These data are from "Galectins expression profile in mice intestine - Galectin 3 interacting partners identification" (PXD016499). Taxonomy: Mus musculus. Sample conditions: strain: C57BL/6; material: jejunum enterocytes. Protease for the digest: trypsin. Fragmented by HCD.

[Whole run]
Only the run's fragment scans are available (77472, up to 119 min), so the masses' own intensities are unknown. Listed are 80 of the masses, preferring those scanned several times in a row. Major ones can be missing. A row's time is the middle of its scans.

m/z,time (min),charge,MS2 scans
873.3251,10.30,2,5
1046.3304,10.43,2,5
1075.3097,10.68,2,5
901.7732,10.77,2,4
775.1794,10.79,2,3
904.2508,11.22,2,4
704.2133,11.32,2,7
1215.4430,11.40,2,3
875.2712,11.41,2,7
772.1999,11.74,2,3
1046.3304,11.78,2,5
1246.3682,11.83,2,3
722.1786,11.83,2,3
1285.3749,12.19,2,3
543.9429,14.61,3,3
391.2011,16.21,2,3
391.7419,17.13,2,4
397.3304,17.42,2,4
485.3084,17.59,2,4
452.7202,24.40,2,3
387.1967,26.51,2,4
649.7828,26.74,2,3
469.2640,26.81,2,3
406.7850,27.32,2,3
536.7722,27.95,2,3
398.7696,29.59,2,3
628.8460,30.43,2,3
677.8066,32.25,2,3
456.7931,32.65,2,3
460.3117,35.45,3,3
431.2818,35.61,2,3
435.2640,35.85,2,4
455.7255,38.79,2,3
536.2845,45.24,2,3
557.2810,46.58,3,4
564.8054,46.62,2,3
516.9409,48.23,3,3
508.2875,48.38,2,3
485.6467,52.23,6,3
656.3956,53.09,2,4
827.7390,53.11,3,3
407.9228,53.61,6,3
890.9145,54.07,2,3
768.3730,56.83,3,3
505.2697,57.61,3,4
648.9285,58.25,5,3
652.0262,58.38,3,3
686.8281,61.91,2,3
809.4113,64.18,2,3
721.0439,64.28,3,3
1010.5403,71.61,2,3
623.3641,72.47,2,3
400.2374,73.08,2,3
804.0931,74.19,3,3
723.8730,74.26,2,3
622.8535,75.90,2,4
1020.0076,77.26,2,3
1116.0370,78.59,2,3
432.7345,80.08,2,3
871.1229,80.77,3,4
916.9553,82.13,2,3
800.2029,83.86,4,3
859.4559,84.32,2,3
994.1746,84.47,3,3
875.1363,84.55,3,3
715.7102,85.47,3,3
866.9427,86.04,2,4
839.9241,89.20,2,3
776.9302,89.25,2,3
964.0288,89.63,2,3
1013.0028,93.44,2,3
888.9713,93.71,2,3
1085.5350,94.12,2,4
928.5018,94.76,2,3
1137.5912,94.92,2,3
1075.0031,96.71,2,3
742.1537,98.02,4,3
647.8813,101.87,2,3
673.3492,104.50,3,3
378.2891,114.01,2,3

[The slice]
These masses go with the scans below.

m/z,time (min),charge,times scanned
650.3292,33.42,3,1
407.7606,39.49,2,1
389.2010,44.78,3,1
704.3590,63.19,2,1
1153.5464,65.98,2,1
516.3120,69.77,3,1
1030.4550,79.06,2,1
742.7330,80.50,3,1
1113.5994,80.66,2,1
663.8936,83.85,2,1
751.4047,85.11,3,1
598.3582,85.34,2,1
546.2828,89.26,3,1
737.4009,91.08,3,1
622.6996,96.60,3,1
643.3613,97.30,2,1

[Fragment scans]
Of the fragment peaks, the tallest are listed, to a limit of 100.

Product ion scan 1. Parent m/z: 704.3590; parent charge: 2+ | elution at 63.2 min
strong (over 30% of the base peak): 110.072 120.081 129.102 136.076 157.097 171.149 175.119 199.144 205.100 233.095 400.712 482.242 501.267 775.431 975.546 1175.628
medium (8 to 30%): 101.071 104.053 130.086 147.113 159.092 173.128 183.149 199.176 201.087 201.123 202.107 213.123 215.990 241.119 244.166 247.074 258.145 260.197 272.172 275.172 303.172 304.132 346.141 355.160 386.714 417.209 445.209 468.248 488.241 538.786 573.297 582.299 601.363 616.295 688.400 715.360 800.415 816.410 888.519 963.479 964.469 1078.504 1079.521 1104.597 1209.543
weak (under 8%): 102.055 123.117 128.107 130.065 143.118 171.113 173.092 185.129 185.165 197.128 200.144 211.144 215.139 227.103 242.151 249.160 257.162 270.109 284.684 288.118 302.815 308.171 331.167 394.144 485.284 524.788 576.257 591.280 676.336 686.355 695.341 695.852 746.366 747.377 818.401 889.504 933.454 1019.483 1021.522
Leading candidate: TMAESLSSAELLR, 0.99
Marked peaks: 205.100 is a2; 775.431 is y7; 233.095 is b2; 975.546 is y9; 1175.628 is y11; 175.119 is y1; 1104.597 is y10; 304.132 is b3; 888.519 is y8; 104.053 is imm(M); 688.400 is y6; 601.363 is y5; 288.118 is internal AES; 270.109 is internal AES-H2O; 102.055 is imm(E); 695.852 is precursor-NH3(2+)
Further peaks fit a co-eluting peptide: VVMDFTVDPEQK (2+, m/z 704.34): 147.113 is y1; 199.144 is b2; 275.172 is y2; 445.209 is b4; 501.267 is y4; 616.295 is y5; 715.360 is y6; 816.410 is y7; 963.479 is y8; 1078.504 is y9; 1209.543 is y10

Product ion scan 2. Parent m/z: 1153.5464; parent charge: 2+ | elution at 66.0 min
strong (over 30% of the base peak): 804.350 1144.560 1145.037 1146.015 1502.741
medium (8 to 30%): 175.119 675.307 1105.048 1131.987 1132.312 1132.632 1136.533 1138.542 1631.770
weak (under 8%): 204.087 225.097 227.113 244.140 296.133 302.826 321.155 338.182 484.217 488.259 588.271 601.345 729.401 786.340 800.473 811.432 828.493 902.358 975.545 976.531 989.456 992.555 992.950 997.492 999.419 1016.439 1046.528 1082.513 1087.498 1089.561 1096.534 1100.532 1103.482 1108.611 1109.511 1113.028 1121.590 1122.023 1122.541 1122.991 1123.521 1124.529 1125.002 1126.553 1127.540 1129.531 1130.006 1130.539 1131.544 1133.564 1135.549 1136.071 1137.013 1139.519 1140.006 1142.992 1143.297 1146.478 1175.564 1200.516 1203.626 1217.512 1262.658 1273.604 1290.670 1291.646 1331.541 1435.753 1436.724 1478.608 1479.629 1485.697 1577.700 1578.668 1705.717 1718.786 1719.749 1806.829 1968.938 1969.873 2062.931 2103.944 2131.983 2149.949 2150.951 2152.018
Leading candidate: RSPFLQVFNNSPDESSYYR, 0.99
Marked peaks: 1145.037 is precursor-NH3(2+); 804.350 is y6; 1502.741 is b13; 1144.560 is precursor-H2O(2+); 175.119 is y1; 675.307 is y5; 1631.770 is b14; 1290.670 is b11; 244.140 is b2; 1016.439 is y8; 2150.951 is y18 M+1; 2131.983 is b18; 1203.626 is b10; 975.545 is b8; 1103.482 is y9; 2062.931 is y17; 1485.697 is b13-NH3; 321.155 is y2-NH3; 1478.608 is y12; 1217.512 is y10; 601.345 is b5; 2149.949 is y18; 729.401 is b6; 484.217 is y3-NH3; 1577.700 is y13; 1968.938 is b17; 338.182 is y2; 1331.541 is y11; 1718.786 is b15; 1705.717 is y14; 488.259 is b4; 227.113 is b2-NH3; 588.271 is y4; 902.358 is y7-NH3; 811.432 is b7-NH3; 1262.658 is a11; 786.340 is y6-H2O; 999.419 is y8-NH3

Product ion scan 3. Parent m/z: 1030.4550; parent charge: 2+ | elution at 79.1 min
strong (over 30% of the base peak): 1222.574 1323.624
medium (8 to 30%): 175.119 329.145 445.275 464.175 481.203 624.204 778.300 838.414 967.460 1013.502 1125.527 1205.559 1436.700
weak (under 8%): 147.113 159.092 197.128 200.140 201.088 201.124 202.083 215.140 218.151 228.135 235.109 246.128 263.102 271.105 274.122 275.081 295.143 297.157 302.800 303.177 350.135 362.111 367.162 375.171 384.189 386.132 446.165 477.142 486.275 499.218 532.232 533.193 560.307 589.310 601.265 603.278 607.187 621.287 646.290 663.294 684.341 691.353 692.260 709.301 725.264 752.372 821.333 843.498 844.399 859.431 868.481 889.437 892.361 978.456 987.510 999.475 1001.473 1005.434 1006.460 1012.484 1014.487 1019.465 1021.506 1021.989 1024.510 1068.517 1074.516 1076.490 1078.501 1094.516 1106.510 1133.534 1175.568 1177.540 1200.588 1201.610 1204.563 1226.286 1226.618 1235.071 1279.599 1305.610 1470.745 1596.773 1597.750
Leading candidate: FDSNC[+57.0215]ITPGTEFMDNLAK, 0.99
Marked peaks: 1222.574 is y11; 1323.624 is y12; 624.204 is b5; 1436.700 is y13; 464.175 is b4; 1125.527 is y10; 838.414 is y7; 1205.559 is y11-NH3; 445.275 is y4; 967.460 is y8; 560.307 is y5; 362.111 is internal SNC[+57.0215]; 263.102 is b2; 446.165 is b4-H2O; 1305.610 is y12-H2O; 691.353 is y6; 1204.563 is y11-H2O; 218.151 is y2; 147.113 is y1; 375.171 is internal C[+57.0215]IT; 246.128 is internal C[+57.0215]I-CO; 275.081 is internal NC[+57.0215]; 1068.517 is y9; 202.083 is internal SN; 235.109 is a2; 350.135 is b3; 607.187 is b5-NH3; 201.124 is y2-NH3; 477.142 is internal DSNC[+57.0215]; 274.122 is internal C[+57.0215]I; 197.128 is internal IT-H2O; 228.135 is internal NL; 603.278 is y11-NH3(2+); 215.140 is internal IT; 200.140 is y2-H2O

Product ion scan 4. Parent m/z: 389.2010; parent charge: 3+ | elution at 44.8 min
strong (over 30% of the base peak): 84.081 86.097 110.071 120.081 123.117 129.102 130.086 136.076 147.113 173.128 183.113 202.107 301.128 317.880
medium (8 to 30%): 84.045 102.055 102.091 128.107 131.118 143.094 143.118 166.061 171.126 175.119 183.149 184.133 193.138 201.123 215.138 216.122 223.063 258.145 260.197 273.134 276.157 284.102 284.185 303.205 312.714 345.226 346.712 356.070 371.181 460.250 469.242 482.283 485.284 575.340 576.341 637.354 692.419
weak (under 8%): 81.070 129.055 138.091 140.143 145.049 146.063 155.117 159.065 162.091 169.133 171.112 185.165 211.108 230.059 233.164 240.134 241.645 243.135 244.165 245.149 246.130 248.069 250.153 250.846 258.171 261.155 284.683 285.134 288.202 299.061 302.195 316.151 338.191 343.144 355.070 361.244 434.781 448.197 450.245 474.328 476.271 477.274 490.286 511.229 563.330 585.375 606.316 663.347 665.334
Leading candidate: EVYHFTLEK, 0.99
Marked peaks: 86.097 is imm(L/I); 147.113 is y1; 136.076 is imm(Y); 120.081 is imm(F); 129.102 is y1-H2O; 110.071 is imm(H); 84.081 is imm(K-NH3); 130.086 is y1-NH3; 637.354 is y5; 201.123 is a2; 469.242 is y7(2+); 258.145 is y2-H2O; 84.045 is imm(E-H2O); 276.157 is y2; 102.055 is a1; 490.286 is y4; 511.229 is b4-H2O; 448.197 is internal YHF; 211.108 is b2-H2O

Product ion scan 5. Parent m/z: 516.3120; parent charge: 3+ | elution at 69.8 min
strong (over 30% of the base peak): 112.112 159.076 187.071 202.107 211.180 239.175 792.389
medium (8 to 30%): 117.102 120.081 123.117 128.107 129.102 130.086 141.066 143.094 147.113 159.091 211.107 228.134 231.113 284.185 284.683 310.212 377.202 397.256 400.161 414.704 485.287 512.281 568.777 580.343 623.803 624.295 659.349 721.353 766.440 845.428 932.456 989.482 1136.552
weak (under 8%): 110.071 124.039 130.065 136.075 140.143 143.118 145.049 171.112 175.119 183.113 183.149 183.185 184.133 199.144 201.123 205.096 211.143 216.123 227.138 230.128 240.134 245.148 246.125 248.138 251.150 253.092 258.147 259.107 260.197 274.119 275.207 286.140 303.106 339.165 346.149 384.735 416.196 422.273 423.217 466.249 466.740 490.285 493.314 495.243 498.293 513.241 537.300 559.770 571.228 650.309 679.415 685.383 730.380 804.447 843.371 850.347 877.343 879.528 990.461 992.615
Leading candidate: LGPTSVLLSVSAFKK, 0.90
Marked peaks: 120.081 is imm(F); 129.102 is y1-H2O; 147.113 is y1; 580.343 is y5; 766.440 is y7; 130.086 is y1-NH3; 879.528 is y8; 171.112 is b2; 992.615 is y9; 679.415 is y6; 537.300 is b6-H2O; 275.207 is y2; 493.314 is y4; 143.118 is a2; 422.273 is y3
Further peaks fit a co-eluting peptide: GEVQFGSWFDHIK (3+, m/z 517.25): 187.071 is b2; 260.197 is y2; 286.140 is b3; 397.256 is y3; 512.281 is y4; 659.349 is y5; 845.428 is y6; 932.456 is y7; 989.482 is y8; 1136.552 is y9

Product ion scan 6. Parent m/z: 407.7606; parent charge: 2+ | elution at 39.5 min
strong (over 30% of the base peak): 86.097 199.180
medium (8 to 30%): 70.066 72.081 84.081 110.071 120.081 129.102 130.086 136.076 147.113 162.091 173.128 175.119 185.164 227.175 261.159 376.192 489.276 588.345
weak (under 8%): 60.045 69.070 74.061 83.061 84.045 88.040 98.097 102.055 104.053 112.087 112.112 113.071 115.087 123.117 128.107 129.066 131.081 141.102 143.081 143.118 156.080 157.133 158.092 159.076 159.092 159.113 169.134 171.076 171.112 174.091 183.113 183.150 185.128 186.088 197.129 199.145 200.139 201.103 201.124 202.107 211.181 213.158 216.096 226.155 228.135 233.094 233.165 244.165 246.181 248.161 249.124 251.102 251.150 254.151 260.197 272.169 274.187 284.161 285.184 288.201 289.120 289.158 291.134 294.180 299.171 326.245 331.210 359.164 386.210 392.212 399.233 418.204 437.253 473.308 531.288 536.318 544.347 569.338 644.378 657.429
Leading candidate: LIVISNR, 0.95
Marked peaks: 86.097 is imm(L/I); 199.180 is a2; 72.081 is imm(V); 588.345 is y5; 175.119 is y1; 227.175 is b2; 489.276 is y4; 376.192 is y3; 158.092 is y1-NH3; 112.087 is imm(R-NH3); 359.164 is y3-NH3; 326.245 is b3; 289.158 is y2; 60.045 is imm(S)

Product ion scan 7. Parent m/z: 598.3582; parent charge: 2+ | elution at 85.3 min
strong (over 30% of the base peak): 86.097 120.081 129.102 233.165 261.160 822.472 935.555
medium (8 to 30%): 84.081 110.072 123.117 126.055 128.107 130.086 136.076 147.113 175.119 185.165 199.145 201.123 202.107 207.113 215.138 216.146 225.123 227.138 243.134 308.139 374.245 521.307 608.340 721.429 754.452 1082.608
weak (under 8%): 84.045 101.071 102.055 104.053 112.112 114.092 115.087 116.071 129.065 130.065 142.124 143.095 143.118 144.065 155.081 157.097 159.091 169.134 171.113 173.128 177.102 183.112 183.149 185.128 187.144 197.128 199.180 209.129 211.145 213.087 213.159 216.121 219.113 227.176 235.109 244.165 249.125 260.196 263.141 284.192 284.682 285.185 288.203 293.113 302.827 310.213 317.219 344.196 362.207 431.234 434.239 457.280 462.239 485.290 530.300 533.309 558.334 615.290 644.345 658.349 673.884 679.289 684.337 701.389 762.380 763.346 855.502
Leading candidate: IFLTISFGGIK, 0.99
Marked peaks: 86.097 is imm(L/I); 233.165 is a2; 120.081 is imm(F); 261.160 is b2; 822.472 is b7; 935.555 is y9; 129.102 is y1-H2O; 608.340 is y6; 147.113 is y1; 721.429 is y7; 84.081 is imm(K-NH3); 215.138 is internal LT; 374.245 is b3; 521.307 is y5; 130.086 is y1-NH3; 201.123 is internal IS; 1082.608 is y10; 207.113 is internal SF-CO; 187.144 is internal LT-CO; 197.128 is internal LT-H2O; 260.196 is y2; 317.219 is y3; 143.118 is internal GI-CO; 235.109 is internal SF; 344.196 is internal FLT-H2O; 171.113 is internal GI; 173.128 is internal IS-CO; 457.280 is b4-H2O; 533.309 is y10-NH3(2+); 183.112 is internal IS-H2O; 362.207 is internal FLT

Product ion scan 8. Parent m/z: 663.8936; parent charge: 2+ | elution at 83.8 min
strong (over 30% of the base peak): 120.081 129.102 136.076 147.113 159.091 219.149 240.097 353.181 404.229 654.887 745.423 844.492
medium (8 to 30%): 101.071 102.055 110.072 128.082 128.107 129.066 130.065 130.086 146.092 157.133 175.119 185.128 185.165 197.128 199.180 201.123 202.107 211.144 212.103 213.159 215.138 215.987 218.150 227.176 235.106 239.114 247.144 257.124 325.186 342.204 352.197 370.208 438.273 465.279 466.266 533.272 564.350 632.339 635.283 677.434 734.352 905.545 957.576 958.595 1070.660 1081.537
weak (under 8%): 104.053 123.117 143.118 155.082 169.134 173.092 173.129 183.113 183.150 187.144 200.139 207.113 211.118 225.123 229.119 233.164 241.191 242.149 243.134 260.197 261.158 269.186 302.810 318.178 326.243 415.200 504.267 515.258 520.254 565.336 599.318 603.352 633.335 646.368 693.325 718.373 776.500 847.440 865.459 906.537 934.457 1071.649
Leading candidate: QQLLVLVEWAK, 0.99
Marked peaks: 353.181 is b3-NH3; 745.423 is y6; 240.097 is b2-NH3; 129.102 is y1-H2O; 654.887 is precursor-H2O(2+); 844.492 is y7; 147.113 is y1; 159.091 is imm(W); 404.229 is y3; 239.114 is b2-H2O; 632.339 is y5; 957.576 is y8; 533.272 is y4; 257.124 is b2; 466.266 is b4-NH3; 218.150 is y2; 130.086 is y1-NH3; 1070.660 is y9; 905.545 is b8-H2O; 352.197 is b3-H2O; 101.071 is a1; 102.055 is imm(E); 199.180 is internal LL-CO; 213.159 is internal LV; 370.208 is b3; 201.123 is y2-NH3; 185.165 is internal LV-CO; 227.176 is internal LL; 465.279 is b4-H2O; 564.350 is b5-H2O; 342.204 is internal LVE; 677.434 is b6-H2O; 565.336 is b5-NH3; 200.139 is y2-H2O; 242.149 is internal QL; 515.258 is y4-H2O; 229.119 is internal VE; 326.243 is internal LLV; 906.537 is b8-NH3; 776.500 is b7-H2O; 415.200 is internal VEW

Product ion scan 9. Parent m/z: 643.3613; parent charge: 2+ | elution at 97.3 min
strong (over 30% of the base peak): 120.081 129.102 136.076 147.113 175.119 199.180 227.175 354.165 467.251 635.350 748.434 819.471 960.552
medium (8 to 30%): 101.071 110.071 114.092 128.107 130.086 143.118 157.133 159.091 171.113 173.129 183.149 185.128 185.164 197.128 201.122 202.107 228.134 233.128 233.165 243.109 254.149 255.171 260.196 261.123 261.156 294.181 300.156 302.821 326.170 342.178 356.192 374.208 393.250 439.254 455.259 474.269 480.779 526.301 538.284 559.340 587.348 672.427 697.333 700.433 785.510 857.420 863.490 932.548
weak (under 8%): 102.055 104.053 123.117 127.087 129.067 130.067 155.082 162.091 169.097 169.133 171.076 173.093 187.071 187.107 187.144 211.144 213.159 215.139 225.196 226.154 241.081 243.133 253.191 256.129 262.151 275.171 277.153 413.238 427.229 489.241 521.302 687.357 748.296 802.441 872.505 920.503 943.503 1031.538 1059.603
Leading candidate: [-17.0265]-QEILAINQVFK, 0.99
Marked peaks: 120.081 is imm(F); 819.471 is y7; 354.165 is b3; 748.434 is y6; 635.350 is y5; 467.251 is b4; 129.102 is y1-H2O; 147.113 is y1; 294.181 is y2; 326.170 is a3; 439.254 is a4; 130.086 is y1-NH3; 356.192 is internal INQ; 342.178 is internal NQV; 538.284 is b5; 932.548 is y8; 393.250 is y3; 101.071 is imm(Q); 455.259 is internal INQV; 102.055 is imm(E); 241.081 is b2; 521.302 is y4; 427.229 is internal AINQ; 802.441 is y7-NH3; 277.153 is y2-NH3

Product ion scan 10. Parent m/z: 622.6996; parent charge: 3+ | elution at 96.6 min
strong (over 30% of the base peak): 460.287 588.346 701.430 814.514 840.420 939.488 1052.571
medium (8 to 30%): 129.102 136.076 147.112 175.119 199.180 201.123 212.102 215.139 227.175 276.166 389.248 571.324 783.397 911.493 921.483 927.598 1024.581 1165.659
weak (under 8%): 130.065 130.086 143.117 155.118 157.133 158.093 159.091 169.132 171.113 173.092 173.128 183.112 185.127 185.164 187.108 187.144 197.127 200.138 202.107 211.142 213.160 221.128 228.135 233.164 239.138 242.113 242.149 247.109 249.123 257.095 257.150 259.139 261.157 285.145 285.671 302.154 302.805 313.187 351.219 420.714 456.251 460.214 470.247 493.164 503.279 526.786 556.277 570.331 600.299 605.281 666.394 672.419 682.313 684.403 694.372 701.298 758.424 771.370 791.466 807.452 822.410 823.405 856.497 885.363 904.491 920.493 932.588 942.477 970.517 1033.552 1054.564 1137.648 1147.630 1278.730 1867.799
Leading candidate: [+42.0106]-EIIRNDGVLLLQALTR, 0.80 or other, 0.20
Marked peaks: 939.488 is b8; 701.430 is y6; 588.346 is y5; 1052.571 is b9; 460.287 is y4; 840.420 is b7; 814.514 is y7; 175.119 is y1; 1165.659 is b10; 927.598 is y8; 199.180 is internal II-CO; 911.493 is a8; 389.248 is y3; 783.397 is b6; 227.175 is internal II; 276.166 is y2; 1024.581 is a9; 571.324 is y5-NH3; 921.483 is b8-H2O; 215.139 is internal LT; 285.671 is y5-H2O(2+); 420.714 is b7(2+); 570.331 is y5-H2O; 242.149 is internal LQ; 257.150 is a2; 185.164 is internal VL-CO; 313.187 is internal LQA; 259.139 is y2-NH3; 157.133 is internal AL-CO; 285.145 is b2; 1278.730 is b11; 213.160 is internal VL; 158.093 is y1-NH3; 684.403 is y6-NH3; 197.127 is internal LT-H2O; 351.219 is y6(2+); 185.127 is internal AL; 187.144 is internal LT-CO; 470.247 is b8(2+); 791.466 is y14(2+); 526.786 is b9(2+); 822.410 is b7-H2O

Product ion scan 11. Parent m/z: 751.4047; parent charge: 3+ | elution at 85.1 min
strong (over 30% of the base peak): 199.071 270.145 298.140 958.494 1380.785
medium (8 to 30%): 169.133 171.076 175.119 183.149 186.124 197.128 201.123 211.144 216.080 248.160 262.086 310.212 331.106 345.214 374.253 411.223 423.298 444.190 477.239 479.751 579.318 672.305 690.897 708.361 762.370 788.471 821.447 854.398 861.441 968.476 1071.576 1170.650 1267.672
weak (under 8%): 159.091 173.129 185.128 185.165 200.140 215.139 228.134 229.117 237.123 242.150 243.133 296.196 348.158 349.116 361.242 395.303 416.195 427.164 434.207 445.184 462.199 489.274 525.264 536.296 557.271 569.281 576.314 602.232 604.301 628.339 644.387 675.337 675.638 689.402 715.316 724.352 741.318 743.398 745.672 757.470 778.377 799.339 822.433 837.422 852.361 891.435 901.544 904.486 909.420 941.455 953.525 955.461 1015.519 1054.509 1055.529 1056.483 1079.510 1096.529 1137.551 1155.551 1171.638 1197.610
Leading candidate: [+26.0157]-DGVINM[+15.9949]SIPIVLPVSADDKAR, 0.90
Marked peaks: 958.494 is y9; 1380.785 is y13; 199.071 is b2; 298.140 is b3; 270.145 is a3; 310.212 is internal PIV; 690.897 is y13(2+); 1071.576 is y10; 331.106 is internal NM[+15.9949]S-H2O; 762.370 is y7; 479.751 is y9(2+); 175.119 is y1; 211.144 is internal IP; 1170.650 is y11; 262.086 is internal NM[+15.9949]; 183.149 is internal IP-CO; 171.076 is a2; 169.133 is internal PV-CO; 201.123 is internal SI; 197.128 is internal PV; 672.305 is b6; 854.398 is b8-H2O; 423.298 is internal IPIV; 861.441 is y8; 374.253 is y3; 411.223 is b4; 349.116 is internal NM[+15.9949]S; 173.129 is internal SI-CO; 675.337 is y6; 462.199 is internal INM[+15.9949]S; 228.134 is internal IN; 525.264 is b5; 348.158 is internal M[+15.9949]SI; 741.318 is b7-H2O; 489.274 is y4; 941.455 is y9-NH3; 200.140 is internal KA; 604.301 is y5; 536.296 is y10(2+)

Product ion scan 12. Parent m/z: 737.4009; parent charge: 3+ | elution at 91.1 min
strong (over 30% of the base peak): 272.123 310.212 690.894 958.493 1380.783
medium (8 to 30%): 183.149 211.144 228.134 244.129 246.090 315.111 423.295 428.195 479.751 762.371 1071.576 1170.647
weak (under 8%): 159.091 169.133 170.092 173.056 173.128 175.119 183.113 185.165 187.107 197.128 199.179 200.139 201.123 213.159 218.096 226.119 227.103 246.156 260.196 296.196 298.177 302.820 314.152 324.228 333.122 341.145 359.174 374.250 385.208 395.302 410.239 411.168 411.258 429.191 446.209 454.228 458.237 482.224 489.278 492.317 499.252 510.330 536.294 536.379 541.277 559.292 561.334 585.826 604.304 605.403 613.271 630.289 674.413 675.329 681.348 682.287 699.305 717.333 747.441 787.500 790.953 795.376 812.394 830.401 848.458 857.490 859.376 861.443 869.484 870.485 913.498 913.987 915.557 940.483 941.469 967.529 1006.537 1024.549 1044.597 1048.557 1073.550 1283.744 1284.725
Relative to scan 11, the neutral mass is about 42.01 Da lighter. The peaks in common include that scan's y8, y9, y9(2+), y10, y10(2+), y11, y13 and y13(2+). Moved by the same mass: scan 11's b6 to 630.289.
Leading candidate: DGVINMSIPIVLPVSADDKAR, 0.99
Marked peaks: 958.493 is y9; 1380.783 is y13; 272.123 is b3; 690.894 is y13(2+); 310.212 is internal PIV; 1071.576 is y10; 315.111 is internal NMS-H2O; 211.144 is internal IP; 423.295 is internal IPIV; 1170.647 is y11; 762.371 is y7; 479.751 is y9(2+); 244.129 is a3; 246.090 is internal NM; 183.149 is internal IP-CO; 228.134 is internal IN; 536.294 is y10(2+); 173.056 is b2; 482.224 is b5-NH3; 374.250 is y3; 489.278 is y4; 861.443 is y8; 201.123 is internal SI; 169.133 is internal PV-CO; 333.122 is internal NMS; 812.394 is b8-H2O; 385.208 is b4; 175.119 is y1; 630.289 is b6; 173.128 is internal SI-CO; 197.128 is internal PV; 218.096 is internal NM-CO; 747.441 is y14(2+); 1283.744 is y12; 446.209 is internal INMS; 941.469 is y9-NH3; 699.305 is b7-H2O; 324.228 is internal IPI; 213.159 is internal VI; 585.826 is y11(2+); 185.165 is internal VI-CO; 604.304 is y5; 359.174 is internal INM; 499.252 is b5; 940.483 is y9-H2O; 183.113 is internal SI-H2O; 830.401 is b8; 790.953 is y15(2+); 200.139 is internal KA; 913.498 is y17(2+); 613.271 is b6-NH3; 187.107 is internal VS; 298.177 is internal SIP; 411.258 is internal SIPI; 246.156 is y2

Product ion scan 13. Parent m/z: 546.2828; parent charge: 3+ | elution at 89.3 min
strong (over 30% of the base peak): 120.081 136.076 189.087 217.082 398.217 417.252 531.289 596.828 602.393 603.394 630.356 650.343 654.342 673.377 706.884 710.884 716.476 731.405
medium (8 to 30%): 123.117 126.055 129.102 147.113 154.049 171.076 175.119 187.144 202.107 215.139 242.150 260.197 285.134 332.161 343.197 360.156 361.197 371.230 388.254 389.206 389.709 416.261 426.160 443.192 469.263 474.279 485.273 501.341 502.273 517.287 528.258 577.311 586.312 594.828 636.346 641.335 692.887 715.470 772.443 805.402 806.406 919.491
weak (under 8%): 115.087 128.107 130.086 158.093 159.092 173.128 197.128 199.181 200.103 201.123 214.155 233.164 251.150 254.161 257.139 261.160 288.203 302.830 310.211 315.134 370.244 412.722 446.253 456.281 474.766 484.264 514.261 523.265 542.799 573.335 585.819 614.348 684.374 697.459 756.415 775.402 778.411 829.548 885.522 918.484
Leading candidate: SELDMLDIREIFR, 0.99
Marked peaks: 120.081 is imm(F); 710.884 is y11(2+); 417.252 is y6(2+); 189.087 is a2; 654.342 is y10(2+); 596.828 is y9(2+); 217.082 is b2; 175.119 is y1; 360.156 is internal LDM; 528.258 is b9-H2O(2+); 514.261 is internal DIRE; 775.402 is y12(2+); 474.766 is y7(2+); 158.093 is y1-NH3
Further peaks fit a co-eluting peptide: FLHFPYLLTLQLK (3+, m/z 544.99): 147.113 is y1; 260.197 is y2; 261.160 is b2; 388.254 is y3; 398.217 is b3; 501.341 is y4; 715.470 is y6; 805.402 is b6; 918.484 is b7

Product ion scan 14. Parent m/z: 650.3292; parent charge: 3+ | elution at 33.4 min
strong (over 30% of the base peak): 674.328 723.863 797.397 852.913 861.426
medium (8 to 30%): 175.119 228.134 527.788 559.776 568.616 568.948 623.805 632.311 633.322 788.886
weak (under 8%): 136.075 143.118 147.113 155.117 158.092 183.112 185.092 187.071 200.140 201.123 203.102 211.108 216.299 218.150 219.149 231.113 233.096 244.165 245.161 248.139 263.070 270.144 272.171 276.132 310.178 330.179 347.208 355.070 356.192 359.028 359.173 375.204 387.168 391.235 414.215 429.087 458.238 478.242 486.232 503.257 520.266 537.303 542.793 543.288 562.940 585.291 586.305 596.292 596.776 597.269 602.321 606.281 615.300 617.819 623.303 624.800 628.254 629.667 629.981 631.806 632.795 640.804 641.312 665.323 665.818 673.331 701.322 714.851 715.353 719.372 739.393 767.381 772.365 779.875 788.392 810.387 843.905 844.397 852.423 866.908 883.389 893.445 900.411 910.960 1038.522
Leading candidate: GAVQFVTQYQHSSGQRR, 0.99
Marked peaks: 797.397 is y13(2+); 861.426 is y14(2+); 723.863 is y12(2+); 674.328 is y11(2+); 852.913 is y14-NH3(2+); 228.134 is b3; 175.119 is y1; 788.886 is y13-NH3(2+); 623.805 is y10(2+); 559.776 is y9(2+); 183.112 is internal VT-H2O; 910.960 is y15(2+); 852.423 is y14-H2O(2+); 586.305 is y5-NH3; 788.392 is y13-H2O(2+); 715.353 is y12-NH3(2+); 665.818 is y11-NH3(2+); 136.075 is imm(Y); 375.204 is internal VQF; 356.192 is b4; 276.132 is internal QF; 478.242 is y8(2+); 248.139 is internal QF-CO; 158.092 is y1-NH3; 503.257 is b5; 486.232 is b5-NH3; 201.123 is internal VT; 714.851 is y12-H2O(2+); 673.331 is y6-NH3; 200.140 is a3; 414.215 is y7(2+)

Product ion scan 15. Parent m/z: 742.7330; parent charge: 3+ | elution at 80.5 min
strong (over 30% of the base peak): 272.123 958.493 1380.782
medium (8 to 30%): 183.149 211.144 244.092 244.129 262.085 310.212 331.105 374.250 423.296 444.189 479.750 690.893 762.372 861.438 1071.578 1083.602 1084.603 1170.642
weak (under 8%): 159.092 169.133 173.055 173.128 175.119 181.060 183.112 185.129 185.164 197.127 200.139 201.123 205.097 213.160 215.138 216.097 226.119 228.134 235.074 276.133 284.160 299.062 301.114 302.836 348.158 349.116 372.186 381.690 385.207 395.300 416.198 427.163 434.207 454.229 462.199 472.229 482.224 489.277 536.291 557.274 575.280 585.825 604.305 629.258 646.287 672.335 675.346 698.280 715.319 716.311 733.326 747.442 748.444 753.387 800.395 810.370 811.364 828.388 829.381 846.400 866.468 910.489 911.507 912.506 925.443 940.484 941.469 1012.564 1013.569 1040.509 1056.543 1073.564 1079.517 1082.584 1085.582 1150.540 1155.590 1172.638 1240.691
Relative to scan 12, the neutral mass is about 16.00 Da heavier. The peaks in common include scan 12's y9(2+), y10, y10(2+), y11, y11(2+), y13, y13(2+) and y14(2+). Shifted by that mass: that scan's b6 to 646.287, b8 to 846.400.
Leading candidate: DGVINM[+15.9949]SIPIVLPVSADDKAR, 0.99
Marked peaks: 958.493 is y9; 1380.782 is y13; 272.123 is b3; 479.750 is y9(2+); 690.893 is y13(2+); 762.372 is y7; 310.212 is internal PIV; 1071.578 is y10; 211.144 is internal IP; 331.105 is internal NM[+15.9949]S-H2O; 1170.642 is y11; 183.149 is internal IP-CO; 861.438 is y8; 262.085 is internal NM[+15.9949]; 423.296 is internal IPIV; 244.129 is a3; 374.250 is y3; 175.119 is y1; 828.388 is b8-H2O; 846.400 is b8; 169.133 is internal PV-CO; 349.116 is internal NM[+15.9949]S; 829.381 is b8-NH3; 536.291 is y10(2+); 489.277 is y4; 197.127 is internal PV; 462.199 is internal INM[+15.9949]S; 228.134 is internal IN; 675.346 is y6; 1056.543 is b10; 200.139 is internal KA; 604.305 is y5; 348.158 is internal M[+15.9949]SI; 185.164 is internal VI-CO; 941.469 is y9-NH3; 385.207 is b4; 173.128 is internal SI-CO; 482.224 is b5-NH3; 173.055 is b2; 381.690 is y7(2+); 201.123 is internal SI; 747.442 is y14(2+); 213.160 is internal VI; 646.287 is b6; 585.825 is y11(2+); 940.484 is y9-H2O; 629.258 is b6-NH3; 183.112 is internal SI-H2O; 235.074 is internal M[+15.9949]S; 284.160 is internal PVS; 925.443 is b9-H2O

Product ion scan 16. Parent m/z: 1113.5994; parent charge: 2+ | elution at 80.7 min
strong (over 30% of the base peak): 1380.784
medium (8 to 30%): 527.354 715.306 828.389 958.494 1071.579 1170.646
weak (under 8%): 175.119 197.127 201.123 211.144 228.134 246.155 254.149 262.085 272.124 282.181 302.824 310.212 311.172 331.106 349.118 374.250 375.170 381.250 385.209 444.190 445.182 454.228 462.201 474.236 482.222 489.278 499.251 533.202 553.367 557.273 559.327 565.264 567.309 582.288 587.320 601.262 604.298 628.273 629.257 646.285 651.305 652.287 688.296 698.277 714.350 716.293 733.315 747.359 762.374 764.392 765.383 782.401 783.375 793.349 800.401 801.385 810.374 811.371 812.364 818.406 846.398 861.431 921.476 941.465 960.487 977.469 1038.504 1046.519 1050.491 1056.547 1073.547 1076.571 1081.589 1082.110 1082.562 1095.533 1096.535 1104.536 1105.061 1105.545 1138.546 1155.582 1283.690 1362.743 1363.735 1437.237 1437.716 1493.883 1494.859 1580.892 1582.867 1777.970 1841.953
The same neutral mass as scan 15, in a different charge state and at about the same time. Recurring here: scan 15's y4, y5, y7, y8, y9, y10, y11 and y13.
Leading candidate: DGVINM[+15.9949]SIPIVLPVSADDKAR, 0.99
Marked peaks: 1380.784 is y13; 958.494 is y9; 1071.579 is y10; 828.389 is b8-H2O; 715.306 is b7-H2O; 1170.646 is y11; 474.236 is internal VINM[+15.9949]; 272.124 is b3; 374.250 is y3; 733.315 is b7; 1580.892 is y15; 489.278 is y4; 646.285 is b6; 262.085 is internal NM[+15.9949]; 331.106 is internal NM[+15.9949]S-H2O; 1493.883 is y14; 716.293 is b7-NH3; 175.119 is y1; 846.398 is b8; 762.374 is y7; 629.257 is b6-NH3; 818.406 is a8; 1081.589 is precursor-CH4SO(2+); 499.251 is b5; 462.201 is internal INM[+15.9949]S; 349.118 is internal NM[+15.9949]S; 228.134 is internal IN; 782.401 is b8-CH4SO; 375.170 is internal INM[+15.9949]; 385.209 is b4; 482.222 is b5-NH3; 1363.735 is y13-NH3; 1056.547 is b10; 1841.953 is y17; 941.465 is y9-NH3; 604.298 is y5; 310.212 is internal PIV; 628.273 is b6-H2O; 861.431 is y8; 582.288 is b6-CH4SO; 211.144 is internal IP; 1777.970 is y17-CH4SO; 201.123 is internal SI; 246.155 is y2; 197.127 is internal PV

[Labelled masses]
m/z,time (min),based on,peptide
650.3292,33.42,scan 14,GAVQFVTQYQHSSGQRR
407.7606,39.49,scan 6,LIVISNR
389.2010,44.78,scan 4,EVYHFTLEK
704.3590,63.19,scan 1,TMAESLSSAELLR
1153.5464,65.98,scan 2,RSPFLQVFNNSPDESSYYR
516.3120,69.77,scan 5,LGPTSVLLSVSAFKK
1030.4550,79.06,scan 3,FDSNC[+57.0215]ITPGTEFMDNLAK
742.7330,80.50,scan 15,DGVINM[+15.9949]SIPIVLPVSADDKAR
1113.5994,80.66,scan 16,DGVINM[+15.9949]SIPIVLPVSADDKAR
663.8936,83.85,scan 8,QQLLVLVEWAK
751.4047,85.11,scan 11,[+26.0157]-DGVINM[+15.9949]SIPIVLPVSADDKAR
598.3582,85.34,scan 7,IFLTISFGGIK
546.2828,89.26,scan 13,SELDMLDIREIFR
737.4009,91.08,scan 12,DGVINMSIPIVLPVSADDKAR
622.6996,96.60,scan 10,[+42.0106]-EIIRNDGVLLLQALTR (uncertain)
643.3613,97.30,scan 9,[-17.0265]-QEILAINQVFK